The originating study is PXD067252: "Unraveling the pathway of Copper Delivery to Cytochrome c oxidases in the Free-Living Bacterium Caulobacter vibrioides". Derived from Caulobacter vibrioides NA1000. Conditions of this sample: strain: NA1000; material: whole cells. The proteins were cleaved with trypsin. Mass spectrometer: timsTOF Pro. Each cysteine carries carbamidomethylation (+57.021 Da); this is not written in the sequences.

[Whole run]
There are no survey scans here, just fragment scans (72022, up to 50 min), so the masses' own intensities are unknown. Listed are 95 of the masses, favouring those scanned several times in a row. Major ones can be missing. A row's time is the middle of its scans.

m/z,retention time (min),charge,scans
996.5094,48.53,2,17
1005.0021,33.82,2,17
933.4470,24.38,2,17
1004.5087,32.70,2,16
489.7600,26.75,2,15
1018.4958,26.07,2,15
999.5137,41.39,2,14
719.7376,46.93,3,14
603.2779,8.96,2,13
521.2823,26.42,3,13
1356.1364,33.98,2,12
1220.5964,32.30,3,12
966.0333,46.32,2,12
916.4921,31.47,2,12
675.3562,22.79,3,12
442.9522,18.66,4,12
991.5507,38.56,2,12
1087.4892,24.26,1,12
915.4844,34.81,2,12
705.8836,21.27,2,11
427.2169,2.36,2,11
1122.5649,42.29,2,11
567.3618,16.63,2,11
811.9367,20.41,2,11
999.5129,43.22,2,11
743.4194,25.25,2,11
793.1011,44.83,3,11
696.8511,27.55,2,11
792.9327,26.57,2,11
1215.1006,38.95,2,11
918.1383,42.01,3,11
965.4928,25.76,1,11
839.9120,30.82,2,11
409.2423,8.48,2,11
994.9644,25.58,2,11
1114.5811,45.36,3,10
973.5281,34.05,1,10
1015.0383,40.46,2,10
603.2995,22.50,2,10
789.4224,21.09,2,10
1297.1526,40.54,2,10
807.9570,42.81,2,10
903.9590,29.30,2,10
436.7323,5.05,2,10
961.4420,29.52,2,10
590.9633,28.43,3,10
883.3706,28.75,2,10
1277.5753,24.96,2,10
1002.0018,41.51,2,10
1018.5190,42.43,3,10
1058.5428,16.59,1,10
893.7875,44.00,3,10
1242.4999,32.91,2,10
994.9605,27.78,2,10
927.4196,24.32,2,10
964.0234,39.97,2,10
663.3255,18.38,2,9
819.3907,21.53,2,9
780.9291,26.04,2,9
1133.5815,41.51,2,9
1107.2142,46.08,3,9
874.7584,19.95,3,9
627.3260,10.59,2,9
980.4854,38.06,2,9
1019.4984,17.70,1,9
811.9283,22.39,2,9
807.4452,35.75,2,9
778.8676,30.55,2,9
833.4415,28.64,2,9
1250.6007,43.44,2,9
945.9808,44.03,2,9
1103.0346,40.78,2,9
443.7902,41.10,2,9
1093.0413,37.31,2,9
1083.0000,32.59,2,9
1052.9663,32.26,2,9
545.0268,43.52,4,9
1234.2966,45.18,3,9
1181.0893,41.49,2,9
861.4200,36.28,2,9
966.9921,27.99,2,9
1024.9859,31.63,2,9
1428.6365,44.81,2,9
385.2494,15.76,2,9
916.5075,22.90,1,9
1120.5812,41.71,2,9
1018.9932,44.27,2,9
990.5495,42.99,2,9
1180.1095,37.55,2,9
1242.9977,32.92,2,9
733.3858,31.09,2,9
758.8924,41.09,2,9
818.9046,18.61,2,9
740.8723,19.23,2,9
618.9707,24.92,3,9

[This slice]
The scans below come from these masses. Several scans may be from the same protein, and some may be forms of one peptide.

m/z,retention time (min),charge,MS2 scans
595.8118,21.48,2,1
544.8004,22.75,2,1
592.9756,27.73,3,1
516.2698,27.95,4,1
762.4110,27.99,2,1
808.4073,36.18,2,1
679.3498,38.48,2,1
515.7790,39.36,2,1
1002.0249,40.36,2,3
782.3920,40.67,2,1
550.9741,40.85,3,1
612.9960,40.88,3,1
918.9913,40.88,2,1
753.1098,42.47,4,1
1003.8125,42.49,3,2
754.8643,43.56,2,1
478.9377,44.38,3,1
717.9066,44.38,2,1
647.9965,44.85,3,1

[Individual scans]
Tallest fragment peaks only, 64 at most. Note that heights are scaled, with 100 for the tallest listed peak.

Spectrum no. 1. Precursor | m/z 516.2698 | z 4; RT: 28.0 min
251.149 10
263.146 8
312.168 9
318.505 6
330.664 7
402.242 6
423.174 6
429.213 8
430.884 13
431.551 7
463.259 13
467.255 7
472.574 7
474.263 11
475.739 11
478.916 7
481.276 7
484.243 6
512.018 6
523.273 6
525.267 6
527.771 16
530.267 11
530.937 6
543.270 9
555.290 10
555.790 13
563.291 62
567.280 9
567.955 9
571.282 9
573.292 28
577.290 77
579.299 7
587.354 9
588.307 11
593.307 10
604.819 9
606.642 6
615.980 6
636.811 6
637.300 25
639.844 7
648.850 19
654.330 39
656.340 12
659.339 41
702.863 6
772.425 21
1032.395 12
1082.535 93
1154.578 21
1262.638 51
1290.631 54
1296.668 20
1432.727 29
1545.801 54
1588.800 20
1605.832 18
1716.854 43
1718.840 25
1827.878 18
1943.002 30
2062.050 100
Likeliest peptide: ERRPDLWEAHLANQQAK 0.99
Source protein: tRNA (guanine-N(1)-)-methyltransferase (trmD, Q9ABM9)
Peaks accounted for:
251.149 10 internal HL
263.146 8 unassigned
312.168 9 unassigned
318.505 6 b7 3+
330.664 7 unassigned
402.242 6 unassigned
423.174 6 unassigned
429.213 8 internal LWE
430.884 13 b10 3+
431.551 7 unassigned
463.259 13 unassigned
467.255 7 unassigned
472.574 7 unassigned
474.263 11 y4
475.739 11 unassigned
478.916 7 unassigned
481.276 7 unassigned
484.243 6 unassigned
512.018 6 precursor-NH3 4+
523.273 6 unassigned
525.267 6 unassigned
527.771 16 unassigned
530.267 11 b13 3+
530.937 6 unassigned
543.270 9 unassigned
555.290 10 y10 2+
555.790 13 y10 2+ isotope
563.291 62 unassigned
567.280 9 unassigned
567.955 9 unassigned
571.282 9 y5-NH3
573.292 28 unassigned
577.290 77 b9 2+
579.299 7 unassigned
587.354 9 unassigned
588.307 11 y5
593.307 10 unassigned
604.819 9 unassigned
606.642 6 unassigned
615.980 6 unassigned
636.811 6 b10-H2O 2+
637.300 25 b5-NH3
639.844 7 unassigned
648.850 19 unassigned
654.330 39 b5
656.340 12 unassigned
659.339 41 y6
702.863 6 unassigned
772.425 21 y7
1032.395 12 unassigned
1082.535 93 b8
1154.578 21 unassigned
1262.638 51 a10
1290.631 54 b10
1296.668 20 unassigned
1432.727 29 unassigned
1545.801 54 unassigned
1588.800 20 b13
1605.832 18 unassigned
1716.854 43 b14
1718.840 25 unassigned
1827.878 18 b15-NH3
1943.002 30 unassigned
2062.050 100 precursor

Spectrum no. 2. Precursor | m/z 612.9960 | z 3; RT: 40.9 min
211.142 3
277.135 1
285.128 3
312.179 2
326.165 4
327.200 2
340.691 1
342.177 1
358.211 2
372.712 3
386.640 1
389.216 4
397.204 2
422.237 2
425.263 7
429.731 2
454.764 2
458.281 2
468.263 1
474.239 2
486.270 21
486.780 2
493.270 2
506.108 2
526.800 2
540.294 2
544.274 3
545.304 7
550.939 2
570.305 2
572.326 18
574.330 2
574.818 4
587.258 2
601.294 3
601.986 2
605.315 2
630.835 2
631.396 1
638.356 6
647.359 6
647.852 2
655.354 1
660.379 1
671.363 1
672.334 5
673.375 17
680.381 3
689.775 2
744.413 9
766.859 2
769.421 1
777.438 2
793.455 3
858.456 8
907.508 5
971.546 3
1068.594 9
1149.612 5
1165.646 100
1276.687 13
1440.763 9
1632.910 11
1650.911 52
Likeliest peptide: ADPLFQPPLNATFIHR 0.99
Source protein: DNA mismatch repair protein MutS (mutS, Q9AC54)
Peaks accounted for:
211.142 3 internal PL
277.135 1 unassigned
285.128 3 unassigned
312.179 2 y2
326.165 4 unassigned
327.200 2 unassigned
340.691 1 unassigned
342.177 1 unassigned
358.211 2 internal PLF
372.712 3 y6 2+
386.640 1 unassigned
389.216 4 internal LFQ
397.204 2 b4
422.237 2 internal PPLN
425.263 7 y3
429.731 2 y7 2+
454.764 2 unassigned
458.281 2 unassigned
468.263 1 unassigned
474.239 2 unassigned
486.270 21 y8 2+
486.780 2 unassigned
493.270 2 unassigned
506.108 2 unassigned
526.800 2 unassigned
540.294 2 unassigned
544.274 3 b5
545.304 7 unassigned
550.939 2 unassigned
570.305 2 unassigned
572.326 18 y4
574.330 2 y10-H2O 2+
574.818 4 y10-NH3 2+
587.258 2 unassigned
601.294 3 unassigned
601.986 2 unassigned
605.315 2 unassigned
630.835 2 unassigned
631.396 1 unassigned
638.356 6 y11-H2O 2+
647.359 6 y11 2+
647.852 2 unassigned
655.354 1 y5-H2O
660.379 1 unassigned
671.363 1 unassigned
672.334 5 b6
673.375 17 y5
680.381 3 unassigned
689.775 2 unassigned
744.413 9 y6
766.859 2 unassigned
769.421 1 unassigned
777.438 2 y13 2+
793.455 3 unassigned
858.456 8 y7
907.508 5 unassigned
971.546 3 y8
1068.594 9 y9
1149.612 5 unassigned
1165.646 100 y10
1276.687 13 y11-NH3
1440.763 9 y12
1632.910 11 y14-H2O
1650.911 52 y14

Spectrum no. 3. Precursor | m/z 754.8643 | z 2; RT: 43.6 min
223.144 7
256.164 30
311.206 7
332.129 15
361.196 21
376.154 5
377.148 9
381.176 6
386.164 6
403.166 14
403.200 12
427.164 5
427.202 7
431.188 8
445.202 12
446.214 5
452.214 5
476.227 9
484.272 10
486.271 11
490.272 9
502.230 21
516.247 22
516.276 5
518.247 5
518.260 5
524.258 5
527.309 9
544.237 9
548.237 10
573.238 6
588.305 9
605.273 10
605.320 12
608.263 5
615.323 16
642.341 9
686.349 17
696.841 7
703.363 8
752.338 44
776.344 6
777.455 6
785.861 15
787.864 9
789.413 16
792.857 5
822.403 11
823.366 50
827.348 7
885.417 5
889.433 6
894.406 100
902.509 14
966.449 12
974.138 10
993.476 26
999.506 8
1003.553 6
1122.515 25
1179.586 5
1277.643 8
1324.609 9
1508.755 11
Likeliest peptide: ALAMEVAAFEDWR 0.99
Source protein: DNA mismatch repair protein MutS (mutS, Q9AC54)
Peaks accounted for:
223.144 7 unassigned
256.164 30 b3
311.206 7 unassigned
332.129 15 internal AME
361.196 21 y2
376.154 5 unassigned
377.148 9 unassigned
381.176 6 unassigned
386.164 6 unassigned
403.166 14 unassigned
403.200 12 unassigned
427.164 5 unassigned
427.202 7 unassigned
431.188 8 unassigned
445.202 12 unassigned
446.214 5 unassigned
452.214 5 unassigned
476.227 9 y3
484.272 10 unassigned
486.271 11 unassigned
490.272 9 unassigned
502.230 21 unassigned
516.247 22 b5
516.276 5 unassigned
518.247 5 unassigned
518.260 5 unassigned
524.258 5 unassigned
527.309 9 unassigned
544.237 9 unassigned
548.237 10 unassigned
573.238 6 unassigned
588.305 9 unassigned
605.273 10 y4
605.320 12 unassigned
608.263 5 unassigned
615.323 16 b6
642.341 9 unassigned
686.349 17 b7
696.841 7 unassigned
703.363 8 unassigned
752.338 44 y5
776.344 6 unassigned
777.455 6 unassigned
785.861 15 unassigned
787.864 9 unassigned
789.413 16 unassigned
792.857 5 unassigned
822.403 11 unassigned
823.366 50 y6
827.348 7 unassigned
885.417 5 unassigned
889.433 6 unassigned
894.406 100 y7
902.509 14 unassigned
966.449 12 unassigned
974.138 10 unassigned
993.476 26 y8
999.506 8 unassigned
1003.553 6 unassigned
1122.515 25 y9
1179.586 5 unassigned
1277.643 8 unassigned
1324.609 9 y11
1508.755 11 unassigned

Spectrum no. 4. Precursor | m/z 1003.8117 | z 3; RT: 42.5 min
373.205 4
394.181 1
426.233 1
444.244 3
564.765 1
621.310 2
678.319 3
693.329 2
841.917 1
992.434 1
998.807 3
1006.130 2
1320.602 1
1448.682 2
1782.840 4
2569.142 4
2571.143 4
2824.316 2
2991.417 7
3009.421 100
Likeliest peptide: NAHATPTPAHEIDPTGATPVMAQFFEMK 0.60 or another sequence or form 0.40
Source protein: DNA mismatch repair protein MutS (mutS, Q9AC54), if the peptide is right
Peaks accounted for:
373.205 4 unassigned
394.181 1 b4
426.233 1 unassigned
444.244 3 unassigned
564.765 1 unassigned
621.310 2 unassigned
678.319 3 b13 2+
693.329 2 b7
841.917 1 unassigned
992.434 1 unassigned
998.807 3 unassigned
1006.130 2 unassigned
1320.602 1 unassigned
1448.682 2 unassigned
1782.840 4 b18
2569.142 4 unassigned
2571.143 4 unassigned
2824.316 2 y26
2991.417 7 unassigned
3009.421 100 precursor

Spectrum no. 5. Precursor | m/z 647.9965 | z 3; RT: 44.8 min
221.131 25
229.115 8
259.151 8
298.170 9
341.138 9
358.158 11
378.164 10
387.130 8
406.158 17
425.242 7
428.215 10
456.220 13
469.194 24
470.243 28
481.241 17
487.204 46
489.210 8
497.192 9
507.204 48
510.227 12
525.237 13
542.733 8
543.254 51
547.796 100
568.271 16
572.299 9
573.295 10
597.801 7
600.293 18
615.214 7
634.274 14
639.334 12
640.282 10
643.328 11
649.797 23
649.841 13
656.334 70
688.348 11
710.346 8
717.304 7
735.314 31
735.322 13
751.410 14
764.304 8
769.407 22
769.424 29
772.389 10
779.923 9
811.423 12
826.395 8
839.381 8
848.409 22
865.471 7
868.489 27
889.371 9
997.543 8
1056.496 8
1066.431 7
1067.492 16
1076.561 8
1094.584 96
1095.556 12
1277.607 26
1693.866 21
Likeliest peptide: TFEELDIPEVLLSGDHK 0.99
Source protein: tRNA (guanine-N(1)-)-methyltransferase (trmD, Q9ABM9)
Peaks accounted for:
221.131 25 a2
229.115 8 unassigned
259.151 8 unassigned
298.170 9 unassigned
341.138 9 unassigned
358.158 11 unassigned
378.164 10 b3
387.130 8 unassigned
406.158 17 internal FEE
425.242 7 unassigned
428.215 10 unassigned
456.220 13 y4
469.194 24 unassigned
470.243 28 unassigned
481.241 17 unassigned
487.204 46 internal EELD
489.210 8 unassigned
497.192 9 unassigned
507.204 48 b4
510.227 12 unassigned
525.237 13 y5-H2O
542.733 8 unassigned
543.254 51 y5
547.796 100 y10 2+
568.271 16 unassigned
572.299 9 unassigned
573.295 10 unassigned
597.801 7 unassigned
600.293 18 unassigned
615.214 7 unassigned
634.274 14 unassigned
639.334 12 unassigned
640.282 10 unassigned
643.328 11 unassigned
649.797 23 unassigned
649.841 13 unassigned
656.334 70 y6
688.348 11 unassigned
710.346 8 unassigned
717.304 7 b6-H2O
735.314 31 unassigned
735.322 13 b6
751.410 14 y7-H2O
764.304 8 unassigned
769.407 22 unassigned
769.424 29 y7
772.389 10 unassigned
779.923 9 unassigned
811.423 12 unassigned
826.395 8 unassigned
839.381 8 unassigned
848.409 22 b7
865.471 7 unassigned
868.489 27 y8
889.371 9 unassigned
997.543 8 y9
1056.496 8 b9-H2O
1066.431 7 unassigned
1067.492 16 unassigned
1076.561 8 y10-H2O
1094.584 96 y10
1095.556 12 unassigned
1277.607 26 unassigned
1693.866 21 y15

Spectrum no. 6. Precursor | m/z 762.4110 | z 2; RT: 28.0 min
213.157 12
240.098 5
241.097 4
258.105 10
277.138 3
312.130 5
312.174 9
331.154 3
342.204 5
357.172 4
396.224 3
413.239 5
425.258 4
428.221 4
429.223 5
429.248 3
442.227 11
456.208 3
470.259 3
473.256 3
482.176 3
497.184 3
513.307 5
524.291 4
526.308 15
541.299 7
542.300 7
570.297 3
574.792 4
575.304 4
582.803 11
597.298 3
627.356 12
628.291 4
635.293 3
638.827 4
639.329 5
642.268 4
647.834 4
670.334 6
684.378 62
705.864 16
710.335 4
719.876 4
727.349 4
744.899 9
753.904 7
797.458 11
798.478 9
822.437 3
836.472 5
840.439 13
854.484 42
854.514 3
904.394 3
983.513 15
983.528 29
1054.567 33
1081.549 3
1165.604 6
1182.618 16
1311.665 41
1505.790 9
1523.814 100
Likeliest peptide: LVEQAEGLGTTLHR 0.99
Source protein: PF03932 family protein CutC (cutC, B8GZC1)
Peaks accounted for:
213.157 12 b2
240.098 5 internal EQ-H2O
241.097 4 unassigned
258.105 10 internal EQ
277.138 3 unassigned
312.130 5 unassigned
312.174 9 y2
331.154 3 unassigned
342.204 5 b3
357.172 4 unassigned
396.224 3 unassigned
413.239 5 unassigned
425.258 4 y3
428.221 4 unassigned
429.223 5 unassigned
429.248 3 unassigned
442.227 11 unassigned
456.208 3 unassigned
470.259 3 b4
473.256 3 unassigned
482.176 3 unassigned
497.184 3 unassigned
513.307 5 unassigned
524.291 4 unassigned
526.308 15 y4
541.299 7 b5
542.300 7 unassigned
570.297 3 unassigned
574.792 4 unassigned
575.304 4 unassigned
582.803 11 y11-H2O 2+
597.298 3 unassigned
627.356 12 y5
628.291 4 unassigned
635.293 3 unassigned
638.827 4 unassigned
639.329 5 unassigned
642.268 4 unassigned
647.834 4 y12-NH3 2+
670.334 6 b6
684.378 62 y6
705.864 16 y13 2+
710.335 4 b7-NH3
719.876 4 unassigned
727.349 4 b7
744.899 9 unassigned
753.904 7 precursor-NH3 2+
797.458 11 y7
798.478 9 unassigned
822.437 3 b8-H2O
836.472 5 y8-H2O
840.439 13 b8
854.484 42 y8
854.514 3 unassigned
904.394 3 unassigned
983.513 15 unassigned
983.528 29 y9
1054.567 33 y10
1081.549 3 b11-H2O
1165.604 6 y11-NH3
1182.618 16 y11
1311.665 41 y12
1505.790 9 unassigned
1523.814 100 precursor

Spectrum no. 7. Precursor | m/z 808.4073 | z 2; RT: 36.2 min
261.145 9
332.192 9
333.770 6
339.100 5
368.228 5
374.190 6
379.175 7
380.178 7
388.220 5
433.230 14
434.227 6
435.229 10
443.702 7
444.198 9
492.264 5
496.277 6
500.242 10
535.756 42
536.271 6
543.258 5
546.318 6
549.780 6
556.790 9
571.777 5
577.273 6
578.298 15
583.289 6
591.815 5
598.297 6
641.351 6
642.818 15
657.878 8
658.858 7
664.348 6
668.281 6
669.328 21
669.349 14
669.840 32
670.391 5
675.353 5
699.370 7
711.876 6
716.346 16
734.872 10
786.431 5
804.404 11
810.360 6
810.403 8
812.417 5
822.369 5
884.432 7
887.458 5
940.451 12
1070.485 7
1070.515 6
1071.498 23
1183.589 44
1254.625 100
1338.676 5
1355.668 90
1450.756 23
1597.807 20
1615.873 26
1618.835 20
Likeliest peptide: ALFATHYHELATLE 0.99
Source protein: DNA mismatch repair protein MutS (mutS, Q9AC54)
Peaks accounted for:
261.145 9 y2
332.192 9 b3
333.770 6 unassigned
339.100 5 unassigned
368.228 5 unassigned
374.190 6 unassigned
379.175 7 unassigned
380.178 7 unassigned
388.220 5 unassigned
433.230 14 y4
434.227 6 unassigned
435.229 10 unassigned
443.702 7 unassigned
444.198 9 unassigned
492.264 5 unassigned
496.277 6 unassigned
500.242 10 unassigned
535.756 42 b9 2+
536.271 6 unassigned
543.258 5 internal YHEL
546.318 6 y5
549.780 6 unassigned
556.790 9 unassigned
571.777 5 unassigned
577.273 6 unassigned
578.298 15 unassigned
583.289 6 b10-H2O 2+
591.815 5 unassigned
598.297 6 y10-H2O 2+
641.351 6 b6
642.818 15 y11 2+
657.878 8 unassigned
658.858 7 unassigned
664.348 6 unassigned
668.281 6 unassigned
669.328 21 b12-H2O 2+
669.349 14 unassigned
669.840 32 unassigned
670.391 5 unassigned
675.353 5 y6
699.370 7 unassigned
711.876 6 unassigned
716.346 16 y12 2+
734.872 10 b13 2+
786.431 5 unassigned
804.404 11 b7
810.360 6 unassigned
810.403 8 unassigned
812.417 5 y7
822.369 5 unassigned
884.432 7 unassigned
887.458 5 unassigned
940.451 12 unassigned
1070.485 7 unassigned
1070.515 6 b9
1071.498 23 unassigned
1183.589 44 b10
1254.625 100 b11
1338.676 5 unassigned
1355.668 90 b12
1450.756 23 b13-H2O
1597.807 20 unassigned
1615.873 26 unassigned
1618.835 20 unassigned

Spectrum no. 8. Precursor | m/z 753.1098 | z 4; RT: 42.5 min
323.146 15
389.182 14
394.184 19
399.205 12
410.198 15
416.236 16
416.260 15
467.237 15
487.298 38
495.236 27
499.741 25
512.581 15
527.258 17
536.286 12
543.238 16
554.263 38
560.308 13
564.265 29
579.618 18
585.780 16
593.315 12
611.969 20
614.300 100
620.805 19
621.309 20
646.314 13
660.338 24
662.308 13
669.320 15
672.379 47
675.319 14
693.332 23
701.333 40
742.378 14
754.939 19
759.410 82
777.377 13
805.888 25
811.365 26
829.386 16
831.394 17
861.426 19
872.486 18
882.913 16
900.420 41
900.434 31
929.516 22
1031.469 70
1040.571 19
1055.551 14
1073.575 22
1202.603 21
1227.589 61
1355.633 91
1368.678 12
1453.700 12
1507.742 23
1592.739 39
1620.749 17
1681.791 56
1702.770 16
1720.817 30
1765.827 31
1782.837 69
Likeliest peptide: NAHATPTPAHEIDPTGATPVMAQFFEMK 0.99
Source protein: DNA mismatch repair protein MutS (mutS, Q9AC54)
Peaks accounted for:
323.146 15 b3
389.182 14 y3-H2O
394.184 19 b4
399.205 12 internal PVMA
410.198 15 unassigned
416.236 16 unassigned
416.260 15 unassigned
467.237 15 a5
487.298 38 unassigned
495.236 27 b5
499.741 25 b10 2+
512.581 15 unassigned
527.258 17 unassigned
536.286 12 unassigned
543.238 16 unassigned
554.263 38 y4
560.308 13 unassigned
564.265 29 b11 2+
579.618 18 unassigned
585.780 16 unassigned
593.315 12 unassigned
611.969 20 unassigned
614.300 100 y10 2+
620.805 19 b12 2+
621.309 20 b12 2+ isotope
646.314 13 unassigned
660.338 24 unassigned
662.308 13 unassigned
669.320 15 b13-H2O 2+
672.379 47 unassigned
675.319 14 b7-H2O
693.332 23 b7
701.333 40 y5
742.378 14 unassigned
754.939 19 unassigned
759.410 82 unassigned
777.377 13 b15 2+
805.888 25 b16 2+
811.365 26 unassigned
829.386 16 y6
831.394 17 unassigned
861.426 19 b9
872.486 18 unassigned
882.913 16 b18-H2O 2+
900.420 41 unassigned
900.434 31 y7
929.516 22 unassigned
1031.469 70 y8
1040.571 19 unassigned
1055.551 14 unassigned
1073.575 22 unassigned
1202.603 21 unassigned
1227.589 61 y10
1355.633 91 b13
1368.678 12 unassigned
1453.700 12 unassigned
1507.742 23 unassigned
1592.739 39 b16-H2O
1620.749 17 unassigned
1681.791 56 b17
1702.770 16 unassigned
1720.817 30 unassigned
1765.827 31 b18-NH3
1782.837 69 b18
Looks chimeric with: LGQFDVVVTVEGSGLSGQAGAIR [z=3] - y4 416.260, y5 487.298, b6 660.338, y7 672.379, y8 759.410, y10 929.516, y12 1073.575

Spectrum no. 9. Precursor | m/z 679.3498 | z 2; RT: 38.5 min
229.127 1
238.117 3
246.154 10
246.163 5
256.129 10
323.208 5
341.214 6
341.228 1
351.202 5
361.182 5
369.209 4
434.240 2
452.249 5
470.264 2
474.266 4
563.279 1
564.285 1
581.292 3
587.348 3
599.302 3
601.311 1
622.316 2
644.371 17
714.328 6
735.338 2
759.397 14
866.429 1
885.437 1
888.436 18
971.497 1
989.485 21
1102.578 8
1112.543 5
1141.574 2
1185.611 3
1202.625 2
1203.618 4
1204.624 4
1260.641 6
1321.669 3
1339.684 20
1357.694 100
Likeliest peptide: PGTLTEDGLLDAR 0.99
Source protein: DNA mismatch repair protein MutS (mutS, Q9AC54)
Peaks accounted for:
229.127 1 y2-NH3
238.117 3 b3-H2O
246.154 10 y2
246.163 5 unassigned
256.129 10 b3
323.208 5 unassigned
341.214 6 a4
341.228 1 unassigned
351.202 5 b4-H2O
361.182 5 y3
369.209 4 b4
434.240 2 unassigned
452.249 5 b5-H2O
470.264 2 b5
474.266 4 y4
563.279 1 unassigned
564.285 1 unassigned
581.292 3 b6-H2O
587.348 3 y5
599.302 3 b6
601.311 1 unassigned
622.316 2 y12-NH3 2+
644.371 17 y6
714.328 6 b7
735.338 2 unassigned
759.397 14 y7
866.429 1 b9-H2O
885.437 1 unassigned
888.436 18 y8
971.497 1 unassigned
989.485 21 y9
1102.578 8 y10
1112.543 5 b11
1141.574 2 unassigned
1185.611 3 y11-H2O
1202.625 2 unassigned
1203.618 4 y11
1204.624 4 y11 isotope
1260.641 6 y12
1321.669 3 unassigned
1339.684 20 unassigned
1357.694 100 precursor

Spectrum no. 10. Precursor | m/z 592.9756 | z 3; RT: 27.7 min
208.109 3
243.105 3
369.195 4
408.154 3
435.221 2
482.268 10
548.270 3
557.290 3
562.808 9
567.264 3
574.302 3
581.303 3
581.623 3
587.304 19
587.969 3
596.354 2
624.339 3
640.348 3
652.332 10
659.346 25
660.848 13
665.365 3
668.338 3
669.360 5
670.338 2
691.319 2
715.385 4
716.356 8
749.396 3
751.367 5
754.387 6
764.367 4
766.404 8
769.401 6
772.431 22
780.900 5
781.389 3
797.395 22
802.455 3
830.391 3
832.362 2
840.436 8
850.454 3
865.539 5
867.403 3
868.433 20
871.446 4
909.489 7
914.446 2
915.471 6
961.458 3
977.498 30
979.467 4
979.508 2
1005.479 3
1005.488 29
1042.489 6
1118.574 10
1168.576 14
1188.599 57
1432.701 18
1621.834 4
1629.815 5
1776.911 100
Relative to scan 1, this peptide measures about 285.15 Da lighter. Shared peaks include that scan's y6 and y7. Shifted by that mass: that scan's b8 to 797.395 (b6 here), b10 to 1005.488 (b8 here).
Likeliest peptide: RPDLWEAHLANQQAK 0.99
Source protein: tRNA (guanine-N(1)-)-methyltransferase (trmD, Q9ABM9)
Peaks accounted for:
208.109 3 unassigned
243.105 3 unassigned
369.195 4 unassigned
408.154 3 unassigned
435.221 2 unassigned
482.268 10 b4
548.270 3 unassigned
557.290 3 unassigned
562.808 9 unassigned
567.264 3 unassigned
574.302 3 unassigned
581.303 3 unassigned
581.623 3 unassigned
587.304 19 precursor-NH3 3+
587.969 3 unassigned
596.354 2 unassigned
624.339 3 unassigned
640.348 3 unassigned
652.332 10 b11 2+
659.346 25 y6
660.848 13 unassigned
665.365 3 unassigned
668.338 3 unassigned
669.360 5 unassigned
670.338 2 unassigned
691.319 2 unassigned
715.385 4 unassigned
716.356 8 b12 2+
749.396 3 unassigned
751.367 5 unassigned
754.387 6 unassigned
764.367 4 unassigned
766.404 8 unassigned
769.401 6 a6
772.431 22 y7
780.900 5 unassigned
781.389 3 unassigned
797.395 22 b6
802.455 3 unassigned
830.391 3 unassigned
832.362 2 unassigned
840.436 8 a7
850.454 3 unassigned
865.539 5 unassigned
867.403 3 unassigned
868.433 20 b7
871.446 4 unassigned
909.489 7 y8
914.446 2 unassigned
915.471 6 unassigned
961.458 3 unassigned
977.498 30 a8
979.467 4 unassigned
979.508 2 unassigned
1005.479 3 unassigned
1005.488 29 b8
1042.489 6 unassigned
1118.574 10 b9
1168.576 14 unassigned
1188.599 57 unassigned
1432.701 18 unassigned
1621.834 4 unassigned
1629.815 5 unassigned
1776.911 100 precursor

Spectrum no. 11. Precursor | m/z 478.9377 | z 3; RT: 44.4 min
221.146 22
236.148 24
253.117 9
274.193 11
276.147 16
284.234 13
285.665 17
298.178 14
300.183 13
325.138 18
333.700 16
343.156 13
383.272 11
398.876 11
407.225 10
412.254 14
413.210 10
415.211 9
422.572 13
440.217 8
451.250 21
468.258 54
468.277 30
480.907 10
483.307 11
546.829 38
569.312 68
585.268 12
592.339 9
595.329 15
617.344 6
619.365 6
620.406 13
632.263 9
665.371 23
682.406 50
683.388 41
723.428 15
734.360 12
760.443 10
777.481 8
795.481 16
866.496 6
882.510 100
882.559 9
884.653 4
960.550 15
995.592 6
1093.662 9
Likeliest peptide: GGLDPLSLLTGHVR 0.99
Source protein: Type II secretion system protein N (CCNA_00182, A0A0H3C3Z1)
Peaks accounted for:
221.146 22 unassigned
236.148 24 unassigned
253.117 9 unassigned
274.193 11 y2
276.147 16 unassigned
284.234 13 unassigned
285.665 17 unassigned
298.178 14 internal PLS
300.183 13 unassigned
325.138 18 unassigned
333.700 16 unassigned
343.156 13 b4
383.272 11 unassigned
398.876 11 unassigned
407.225 10 unassigned
412.254 14 unassigned
413.210 10 unassigned
415.211 9 unassigned
422.572 13 unassigned
440.217 8 b5
451.250 21 y4-NH3
468.258 54 unassigned
468.277 30 y4
480.907 10 unassigned
483.307 11 unassigned
546.829 38 y10 2+
569.312 68 y5
585.268 12 unassigned
592.339 9 unassigned
595.329 15 y11-H2O 2+
617.344 6 unassigned
619.365 6 unassigned
620.406 13 unassigned
632.263 9 unassigned
665.371 23 y6-NH3
682.406 50 y6
683.388 41 unassigned
723.428 15 unassigned
734.360 12 unassigned
760.443 10 unassigned
777.481 8 y7-H2O
795.481 16 y7
866.496 6 b9
882.510 100 y8
882.559 9 unassigned
884.653 4 unassigned
960.550 15 unassigned
995.592 6 y9
1093.662 9 unassigned

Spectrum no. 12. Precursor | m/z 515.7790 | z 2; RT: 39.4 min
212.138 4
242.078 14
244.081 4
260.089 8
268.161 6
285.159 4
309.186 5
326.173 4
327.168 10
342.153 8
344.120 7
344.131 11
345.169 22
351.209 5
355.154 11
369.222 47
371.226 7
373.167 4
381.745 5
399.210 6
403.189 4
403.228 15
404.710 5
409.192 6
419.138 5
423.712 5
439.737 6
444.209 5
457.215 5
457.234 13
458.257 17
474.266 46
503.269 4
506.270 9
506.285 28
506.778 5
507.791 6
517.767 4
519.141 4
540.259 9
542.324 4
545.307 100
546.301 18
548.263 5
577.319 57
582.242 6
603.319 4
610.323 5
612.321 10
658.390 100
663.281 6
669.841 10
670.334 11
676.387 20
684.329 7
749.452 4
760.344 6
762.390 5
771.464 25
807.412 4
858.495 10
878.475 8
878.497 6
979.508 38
Likeliest peptide: N(deam)GSLLAAIDR 0.95
Source protein: DNA mismatch repair protein MutS (mutS, Q9AC54)
Peaks accounted for:
212.138 4 unassigned
242.078 14 b3-H2O
244.081 4 unassigned
260.089 8 b3
268.161 6 unassigned
285.159 4 unassigned
309.186 5 unassigned
326.173 4 unassigned
327.168 10 unassigned
342.153 8 unassigned
344.120 7 unassigned
344.131 11 unassigned
345.169 22 unassigned
351.209 5 unassigned
355.154 11 b4-H2O
369.222 47 unassigned
371.226 7 internal GSLL
373.167 4 b4
381.745 5 unassigned
399.210 6 unassigned
403.189 4 unassigned
403.228 15 y3
404.710 5 unassigned
409.192 6 unassigned
419.138 5 unassigned
423.712 5 unassigned
439.737 6 unassigned
444.209 5 unassigned
457.215 5 unassigned
457.234 13 y4-NH3
458.257 17 unassigned
474.266 46 y4
503.269 4 unassigned
506.270 9 unassigned
506.285 28 unassigned
506.778 5 precursor-H2O 2+
507.791 6 unassigned
517.767 4 unassigned
519.141 4 unassigned
540.259 9 b6-NH3
542.324 4 unassigned
545.307 100 y5
546.301 18 unassigned
548.263 5 unassigned
577.319 57 unassigned
582.242 6 unassigned
603.319 4 unassigned
610.323 5 b7-H2O
612.321 10 unassigned
658.390 100 y6
663.281 6 unassigned
669.841 10 unassigned
670.334 11 unassigned
676.387 20 unassigned
684.329 7 unassigned
749.452 4 unassigned
760.344 6 unassigned
762.390 5 unassigned
771.464 25 y7
807.412 4 unassigned
858.495 10 y8
878.475 8 unassigned
878.497 6 unassigned
979.508 38 unassigned

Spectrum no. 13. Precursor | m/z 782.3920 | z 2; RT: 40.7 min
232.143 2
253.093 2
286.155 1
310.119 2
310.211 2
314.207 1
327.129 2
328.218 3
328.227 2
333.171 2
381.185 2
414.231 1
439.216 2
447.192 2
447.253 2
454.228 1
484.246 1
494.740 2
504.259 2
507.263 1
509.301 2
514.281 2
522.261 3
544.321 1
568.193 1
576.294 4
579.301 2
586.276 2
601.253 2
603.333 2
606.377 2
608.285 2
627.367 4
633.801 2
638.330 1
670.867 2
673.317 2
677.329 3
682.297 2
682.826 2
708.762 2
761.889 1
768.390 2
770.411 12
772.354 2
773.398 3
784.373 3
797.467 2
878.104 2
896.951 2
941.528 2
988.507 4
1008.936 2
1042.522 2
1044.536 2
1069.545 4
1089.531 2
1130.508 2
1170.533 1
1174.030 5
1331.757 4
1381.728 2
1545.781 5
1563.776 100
Likeliest peptide: none found

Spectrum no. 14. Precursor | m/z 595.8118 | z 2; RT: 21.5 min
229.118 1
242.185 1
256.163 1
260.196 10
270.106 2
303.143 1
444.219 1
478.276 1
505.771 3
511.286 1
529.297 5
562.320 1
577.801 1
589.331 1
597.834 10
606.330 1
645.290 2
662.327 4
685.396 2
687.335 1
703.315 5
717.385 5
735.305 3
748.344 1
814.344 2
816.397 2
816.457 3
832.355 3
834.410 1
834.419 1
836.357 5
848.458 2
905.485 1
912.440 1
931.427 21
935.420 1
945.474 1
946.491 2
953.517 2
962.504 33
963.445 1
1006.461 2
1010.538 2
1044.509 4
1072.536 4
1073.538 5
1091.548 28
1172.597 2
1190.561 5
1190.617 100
Likeliest peptide: DLGCIRDTLK 0.65 or another sequence or form 0.35
Source protein: DNA mismatch repair protein MutS (mutS, Q9AC54), if the peptide is right
Peaks accounted for:
229.118 1 b2
242.185 1 y2-H2O
256.163 1 unassigned
260.196 10 y2
270.106 2 unassigned
303.143 1 unassigned
444.219 1 unassigned
478.276 1 unassigned
505.771 3 unassigned
511.286 1 unassigned
529.297 5 y9-H2O 2+
562.320 1 unassigned
577.801 1 unassigned
589.331 1 unassigned
597.834 10 unassigned
606.330 1 unassigned
645.290 2 unassigned
662.327 4 unassigned
685.396 2 unassigned
687.335 1 unassigned
703.315 5 unassigned
717.385 5 unassigned
735.305 3 unassigned
748.344 1 unassigned
814.344 2 unassigned
816.397 2 unassigned
816.457 3 unassigned
832.355 3 unassigned
834.410 1 unassigned
834.419 1 unassigned
836.357 5 unassigned
848.458 2 unassigned
905.485 1 y7
912.440 1 unassigned
931.427 21 b8
935.420 1 unassigned
945.474 1 y8-NH3
946.491 2 unassigned
953.517 2 unassigned
962.504 33 y8
963.445 1 unassigned
1006.461 2 unassigned
1010.538 2 unassigned
1044.509 4 b9
1072.536 4 unassigned
1073.538 5 unassigned
1091.548 28 unassigned
1172.597 2 unassigned
1190.561 5 unassigned
1190.617 100 precursor
Looks chimeric with: AIAVTSDCTPR [z=2] - b3 256.163, y6 735.305, y7 836.357, y8 935.420, y9 1006.461

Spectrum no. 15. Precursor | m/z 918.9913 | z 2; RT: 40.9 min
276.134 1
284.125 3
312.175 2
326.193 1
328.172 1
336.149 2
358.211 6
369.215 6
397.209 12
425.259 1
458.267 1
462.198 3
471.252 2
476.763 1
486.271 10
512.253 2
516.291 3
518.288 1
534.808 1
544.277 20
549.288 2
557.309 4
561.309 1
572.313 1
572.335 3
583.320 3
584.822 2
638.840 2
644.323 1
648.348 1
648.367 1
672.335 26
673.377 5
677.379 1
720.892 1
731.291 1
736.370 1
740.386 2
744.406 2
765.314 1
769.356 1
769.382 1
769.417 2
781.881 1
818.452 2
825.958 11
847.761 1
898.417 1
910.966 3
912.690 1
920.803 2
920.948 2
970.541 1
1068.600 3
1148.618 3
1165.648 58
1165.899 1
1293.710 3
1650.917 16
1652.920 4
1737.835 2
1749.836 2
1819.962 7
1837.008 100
The same neutral mass as scan 2, in a different charge state and at about the same time. Recurring here: that scan's y3, y4, y5, y6, y8 2+, y9, y10 and y14.
Likeliest peptide: ADPLFQPPLNATFIHR 0.99
Source protein: DNA mismatch repair protein MutS (mutS, Q9AC54)
Peaks accounted for:
276.134 1 internal FQ
284.125 3 b3
312.175 2 y2
326.193 1 unassigned
328.172 1 unassigned
336.149 2 unassigned
358.211 6 internal PLF
369.215 6 a4
397.209 12 b4
425.259 1 y3
458.267 1 unassigned
462.198 3 unassigned
471.252 2 unassigned
476.763 1 unassigned
486.271 10 y8 2+
512.253 2 unassigned
516.291 3 unassigned
518.288 1 unassigned
534.808 1 y9 2+
544.277 20 b5
549.288 2 unassigned
557.309 4 unassigned
561.309 1 unassigned
572.313 1 unassigned
572.335 3 y4
583.320 3 y10 2+
584.822 2 unassigned
638.840 2 y11-NH3 2+
644.323 1 unassigned
648.348 1 unassigned
648.367 1 unassigned
672.335 26 b6
673.377 5 y5
677.379 1 unassigned
720.892 1 y12 2+
731.291 1 unassigned
736.370 1 unassigned
740.386 2 unassigned
744.406 2 y6
765.314 1 unassigned
769.356 1 unassigned
769.382 1 b7
769.417 2 unassigned
781.881 1 unassigned
818.452 2 unassigned
825.958 11 y14 2+
847.761 1 unassigned
898.417 1 unassigned
910.966 3 unassigned
912.690 1 unassigned
920.803 2 unassigned
920.948 2 unassigned
970.541 1 unassigned
1068.600 3 y9
1148.618 3 y10-NH3
1165.648 58 y10
1165.899 1 unassigned
1293.710 3 y11
1650.917 16 y14
1652.920 4 unassigned
1737.835 2 unassigned
1749.836 2 unassigned
1819.962 7 unassigned
1837.008 100 unassigned

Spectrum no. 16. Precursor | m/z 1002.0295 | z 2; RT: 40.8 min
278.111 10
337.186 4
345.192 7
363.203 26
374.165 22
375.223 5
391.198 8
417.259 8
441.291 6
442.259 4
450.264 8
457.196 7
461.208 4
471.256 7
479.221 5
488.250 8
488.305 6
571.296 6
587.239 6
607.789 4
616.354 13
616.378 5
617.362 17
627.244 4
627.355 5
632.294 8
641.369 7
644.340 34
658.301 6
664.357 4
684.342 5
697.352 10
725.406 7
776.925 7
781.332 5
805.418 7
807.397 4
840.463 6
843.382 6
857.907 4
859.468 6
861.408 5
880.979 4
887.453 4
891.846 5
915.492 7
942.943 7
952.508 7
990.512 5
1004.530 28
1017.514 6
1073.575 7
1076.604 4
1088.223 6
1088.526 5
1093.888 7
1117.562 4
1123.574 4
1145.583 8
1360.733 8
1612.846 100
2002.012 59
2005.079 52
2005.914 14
Likeliest peptide: GYGLPGVTIGASQAN(deam)GALDLK 0.90 or GYGLPGVTIGASQ(deam)ANGALDLK 0.05
Source protein: PF03932 family protein CutC (cutC, B8GZC1)
Peaks accounted for, taking the likeliest candidate:
278.111 10 b3
337.186 4 unassigned
345.192 7 unassigned
363.203 26 a4
374.165 22 unassigned
375.223 5 y3
391.198 8 b4
417.259 8 unassigned
441.291 6 unassigned
442.259 4 unassigned
450.264 8 unassigned
457.196 7 unassigned
461.208 4 unassigned
471.256 7 unassigned
479.221 5 unassigned
488.250 8 b5
488.305 6 y4
571.296 6 unassigned
587.239 6 unassigned
607.789 4 unassigned
616.354 13 unassigned
616.378 5 y6
617.362 17 unassigned
627.244 4 unassigned
627.355 5 unassigned
632.294 8 unassigned
641.369 7 unassigned
644.340 34 b7
658.301 6 unassigned
664.357 4 unassigned
684.342 5 unassigned
697.352 10 unassigned
725.406 7 unassigned
776.925 7 unassigned
781.332 5 unassigned
805.418 7 unassigned
807.397 4 unassigned
840.463 6 b9-H2O
843.382 6 unassigned
857.907 4 unassigned
859.468 6 unassigned
861.408 5 unassigned
880.979 4 unassigned
887.453 4 unassigned
891.846 5 unassigned
915.492 7 b10
942.943 7 unassigned
952.508 7 unassigned
990.512 5 unassigned
1004.530 28 unassigned
1017.514 6 y10
1073.575 7 b12
1076.604 4 unassigned
1088.223 6 unassigned
1088.526 5 unassigned
1093.888 7 unassigned
1117.562 4 unassigned
1123.574 4 unassigned
1145.583 8 y12
1360.733 8 unassigned
1612.846 100 y17
2002.012 59 unassigned
2005.079 52 unassigned
2005.914 14 unassigned

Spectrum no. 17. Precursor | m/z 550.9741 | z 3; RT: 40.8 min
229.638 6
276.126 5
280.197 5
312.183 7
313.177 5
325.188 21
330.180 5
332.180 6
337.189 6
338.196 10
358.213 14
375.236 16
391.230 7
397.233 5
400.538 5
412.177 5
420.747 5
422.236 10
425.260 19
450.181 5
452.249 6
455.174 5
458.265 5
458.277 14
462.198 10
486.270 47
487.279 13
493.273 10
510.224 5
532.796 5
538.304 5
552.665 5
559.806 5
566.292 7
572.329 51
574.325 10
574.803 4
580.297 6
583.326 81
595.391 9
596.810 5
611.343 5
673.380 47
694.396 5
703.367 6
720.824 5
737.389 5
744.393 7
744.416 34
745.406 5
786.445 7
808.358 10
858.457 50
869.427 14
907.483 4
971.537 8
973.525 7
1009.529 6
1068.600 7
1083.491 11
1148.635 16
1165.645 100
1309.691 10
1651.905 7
Compared with scan 2, this peptide measures about 186.07 Da lighter. Shared peaks include scan 2's y3, y4, y5, y6, y7, y8, y9 and y10. Moved by the same mass: that scan's b5 to 358.213 (b3 here), b6 to 486.270 (b4 here).
Likeliest peptide: PLFQPPLNATFIHR 0.99
Source protein: DNA mismatch repair protein MutS (mutS, Q9AC54)
Peaks accounted for:
229.638 6 unassigned
276.126 5 unassigned
280.197 5 unassigned
312.183 7 y2
313.177 5 unassigned
325.188 21 internal PLN
330.180 5 unassigned
332.180 6 unassigned
337.189 6 y5 2+
338.196 10 unassigned
358.213 14 b3
375.236 16 unassigned
391.230 7 unassigned
397.233 5 unassigned
400.538 5 unassigned
412.177 5 unassigned
420.747 5 unassigned
422.236 10 internal PPLN
425.260 19 y3
450.181 5 unassigned
452.249 6 unassigned
455.174 5 unassigned
458.265 5 unassigned
458.277 14 a4
462.198 10 unassigned
486.270 47 b4
487.279 13 unassigned
493.273 10 internal PPLNA
510.224 5 unassigned
532.796 5 unassigned
538.304 5 unassigned
552.665 5 unassigned
559.806 5 unassigned
566.292 7 b5-NH3
572.329 51 y4
574.325 10 y10-H2O 2+
574.803 4 y10-NH3 2+
580.297 6 unassigned
583.326 81 b5
595.391 9 unassigned
596.810 5 unassigned
611.343 5 unassigned
673.380 47 y5
694.396 5 unassigned
703.367 6 unassigned
720.824 5 unassigned
737.389 5 unassigned
744.393 7 unassigned
744.416 34 y6
745.406 5 unassigned
786.445 7 unassigned
808.358 10 unassigned
858.457 50 y7
869.427 14 unassigned
907.483 4 unassigned
971.537 8 y8
973.525 7 unassigned
1009.529 6 unassigned
1068.600 7 y9
1083.491 11 unassigned
1148.635 16 y10-NH3
1165.645 100 y10
1309.691 10 unassigned
1651.905 7 unassigned

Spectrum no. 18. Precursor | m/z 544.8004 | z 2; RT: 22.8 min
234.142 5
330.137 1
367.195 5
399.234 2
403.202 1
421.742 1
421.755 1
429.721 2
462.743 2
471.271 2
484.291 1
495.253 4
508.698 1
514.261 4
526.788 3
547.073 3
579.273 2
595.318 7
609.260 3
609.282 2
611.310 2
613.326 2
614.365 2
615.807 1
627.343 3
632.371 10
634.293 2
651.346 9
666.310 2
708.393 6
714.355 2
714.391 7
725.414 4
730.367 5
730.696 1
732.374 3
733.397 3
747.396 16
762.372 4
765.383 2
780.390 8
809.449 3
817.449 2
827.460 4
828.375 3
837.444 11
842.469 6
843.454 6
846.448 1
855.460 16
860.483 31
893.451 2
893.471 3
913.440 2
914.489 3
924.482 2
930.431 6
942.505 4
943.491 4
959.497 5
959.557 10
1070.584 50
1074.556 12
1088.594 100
Likeliest peptide: EVLDRLESK 0.99
Source protein: DNA mismatch repair protein MutS (mutS, Q9AC54)
Peaks accounted for:
234.142 5 y2
330.137 1 unassigned
367.195 5 unassigned
399.234 2 internal RLE
403.202 1 unassigned
421.742 1 y7-H2O 2+
421.755 1 unassigned
429.721 2 unassigned
462.743 2 b8-H2O 2+
471.271 2 y8-H2O 2+
484.291 1 internal VLDR
495.253 4 unassigned
508.698 1 unassigned
514.261 4 internal DRLE
526.788 3 unassigned
547.073 3 unassigned
579.273 2 unassigned
595.318 7 b5-H2O
609.260 3 unassigned
609.282 2 unassigned
611.310 2 unassigned
613.326 2 b5
614.365 2 y5-H2O
615.807 1 unassigned
627.343 3 unassigned
632.371 10 y5
634.293 2 unassigned
651.346 9 unassigned
666.310 2 unassigned
708.393 6 b6-H2O
714.355 2 unassigned
714.391 7 unassigned
725.414 4 unassigned
730.367 5 y6-NH3
730.696 1 unassigned
732.374 3 unassigned
733.397 3 unassigned
747.396 16 y6
762.372 4 unassigned
765.383 2 unassigned
780.390 8 unassigned
809.449 3 unassigned
817.449 2 unassigned
827.460 4 a7
828.375 3 unassigned
837.444 11 b7-H2O
842.469 6 y7-H2O
843.454 6 y7-NH3
846.448 1 unassigned
855.460 16 b7
860.483 31 y7
893.451 2 unassigned
893.471 3 unassigned
913.440 2 unassigned
914.489 3 a8
924.482 2 b8-H2O
930.431 6 unassigned
942.505 4 b8
943.491 4 unassigned
959.497 5 unassigned
959.557 10 y8
1070.584 50 unassigned
1074.556 12 unassigned
1088.594 100 precursor

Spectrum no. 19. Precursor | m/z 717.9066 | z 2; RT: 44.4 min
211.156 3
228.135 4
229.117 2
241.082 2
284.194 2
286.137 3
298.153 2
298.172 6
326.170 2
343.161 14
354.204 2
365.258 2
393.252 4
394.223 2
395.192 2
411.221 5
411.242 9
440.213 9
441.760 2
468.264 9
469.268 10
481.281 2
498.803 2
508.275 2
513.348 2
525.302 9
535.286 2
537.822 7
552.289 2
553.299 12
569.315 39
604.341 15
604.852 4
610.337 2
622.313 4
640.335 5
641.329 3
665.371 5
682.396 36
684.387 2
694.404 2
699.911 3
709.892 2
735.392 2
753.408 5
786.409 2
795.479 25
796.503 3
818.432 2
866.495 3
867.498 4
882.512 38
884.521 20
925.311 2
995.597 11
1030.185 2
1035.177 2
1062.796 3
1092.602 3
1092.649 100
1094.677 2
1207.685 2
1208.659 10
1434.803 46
Same neutral mass as scan 11, at another charge and at about the same time. Shared peaks include that scan's b4, b5, b9, y5, y6, y7, y8 and y9.
Likeliest peptide: GGLDPLSLLTGHVR 0.99
Source protein: Type II secretion system protein N (CCNA_00182, A0A0H3C3Z1)
Peaks accounted for:
211.156 3 unassigned
228.135 4 b3
229.117 2 internal LD
241.082 2 unassigned
284.194 2 unassigned
286.137 3 internal GLD
298.153 2 unassigned
298.172 6 unassigned
326.170 2 internal LDP
343.161 14 b4
354.204 2 unassigned
365.258 2 unassigned
393.252 4 unassigned
394.223 2 y3-NH3
395.192 2 unassigned
411.221 5 unassigned
411.242 9 y3
440.213 9 b5
441.760 2 y8 2+
468.264 9 y4
469.268 10 unassigned
481.281 2 unassigned
498.803 2 unassigned
508.275 2 unassigned
513.348 2 unassigned
525.302 9 a6
535.286 2 b6-H2O
537.822 7 y10-H2O 2+
552.289 2 y5-NH3
553.299 12 b6
569.315 39 y5
604.341 15 y11 2+
604.852 4 unassigned
610.337 2 unassigned
622.313 4 b7-H2O
640.335 5 b7
641.329 3 unassigned
665.371 5 y6-NH3
682.396 36 y6
684.387 2 unassigned
694.404 2 unassigned
699.911 3 unassigned
709.892 2 unassigned
735.392 2 b8-H2O
753.408 5 b8
786.409 2 unassigned
795.479 25 y7
796.503 3 unassigned
818.432 2 unassigned
866.495 3 b9
867.498 4 unassigned
882.512 38 y8
884.521 20 unassigned
925.311 2 unassigned
995.597 11 y9
1030.185 2 unassigned
1035.177 2 unassigned
1062.796 3 unassigned
1092.602 3 unassigned
1092.649 100 y10
1094.677 2 unassigned
1207.685 2 y11
1208.659 10 unassigned
1434.803 46 precursor

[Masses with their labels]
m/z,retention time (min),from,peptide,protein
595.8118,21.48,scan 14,DLGCIRDTLK (uncertain),"mutS, if the peptide is right"
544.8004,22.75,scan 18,EVLDRLESK,mutS
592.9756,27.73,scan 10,RPDLWEAHLANQQAK,trmD
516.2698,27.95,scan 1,ERRPDLWEAHLANQQAK,trmD
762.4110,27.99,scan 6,LVEQAEGLGTTLHR,cutC
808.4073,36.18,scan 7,ALFATHYHELATLE,mutS
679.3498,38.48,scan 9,PGTLTEDGLLDAR,mutS
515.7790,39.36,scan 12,N(deam)GSLLAAIDR,mutS
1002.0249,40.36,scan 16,GYGLPGVTIGASQAN(deam)GALDLK (site uncertain),cutC
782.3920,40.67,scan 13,unknown,-
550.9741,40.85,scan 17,PLFQPPLNATFIHR,mutS
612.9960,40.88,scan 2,ADPLFQPPLNATFIHR,mutS
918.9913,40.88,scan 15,ADPLFQPPLNATFIHR,mutS
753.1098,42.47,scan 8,NAHATPTPAHEIDPTGATPVMAQFFEMK,mutS
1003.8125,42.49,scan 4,NAHATPTPAHEIDPTGATPVMAQFFEMK (uncertain),"mutS, if the peptide is right"
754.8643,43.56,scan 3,ALAMEVAAFEDWR,mutS
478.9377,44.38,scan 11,GGLDPLSLLTGHVR,Type II secretion system protein N (A0A0H3C3Z1)
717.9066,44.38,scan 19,GGLDPLSLLTGHVR,Type II secretion system protein N (A0A0H3C3Z1)
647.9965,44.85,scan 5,TFEELDIPEVLLSGDHK,trmD

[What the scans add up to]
- Scans 1, 5 and 10: 3 peptides of tRNA (guanine-N(1)-)-methyltransferase (trmD, Q9ABM9). These scans cover residues 186-202 and 218-234 of its 245 residues.
- Scans 2, 3, 7, 8, 9, 12, 15, 17 and 18: 8 peptides of DNA mismatch repair protein MutS (mutS, Q9AC54). These scans cover residues 2-29, 129-141, 304-313, 511-526, 554-566, 764-777 and 832-840 of its 903 residues. Scans 4 and 14 may belong here too.
- Scans 6 and 16: 2 peptides of PF03932 family protein CutC (cutC, B8GZC1). These scans cover residues 87-107 and 112-125 of its 245 residues.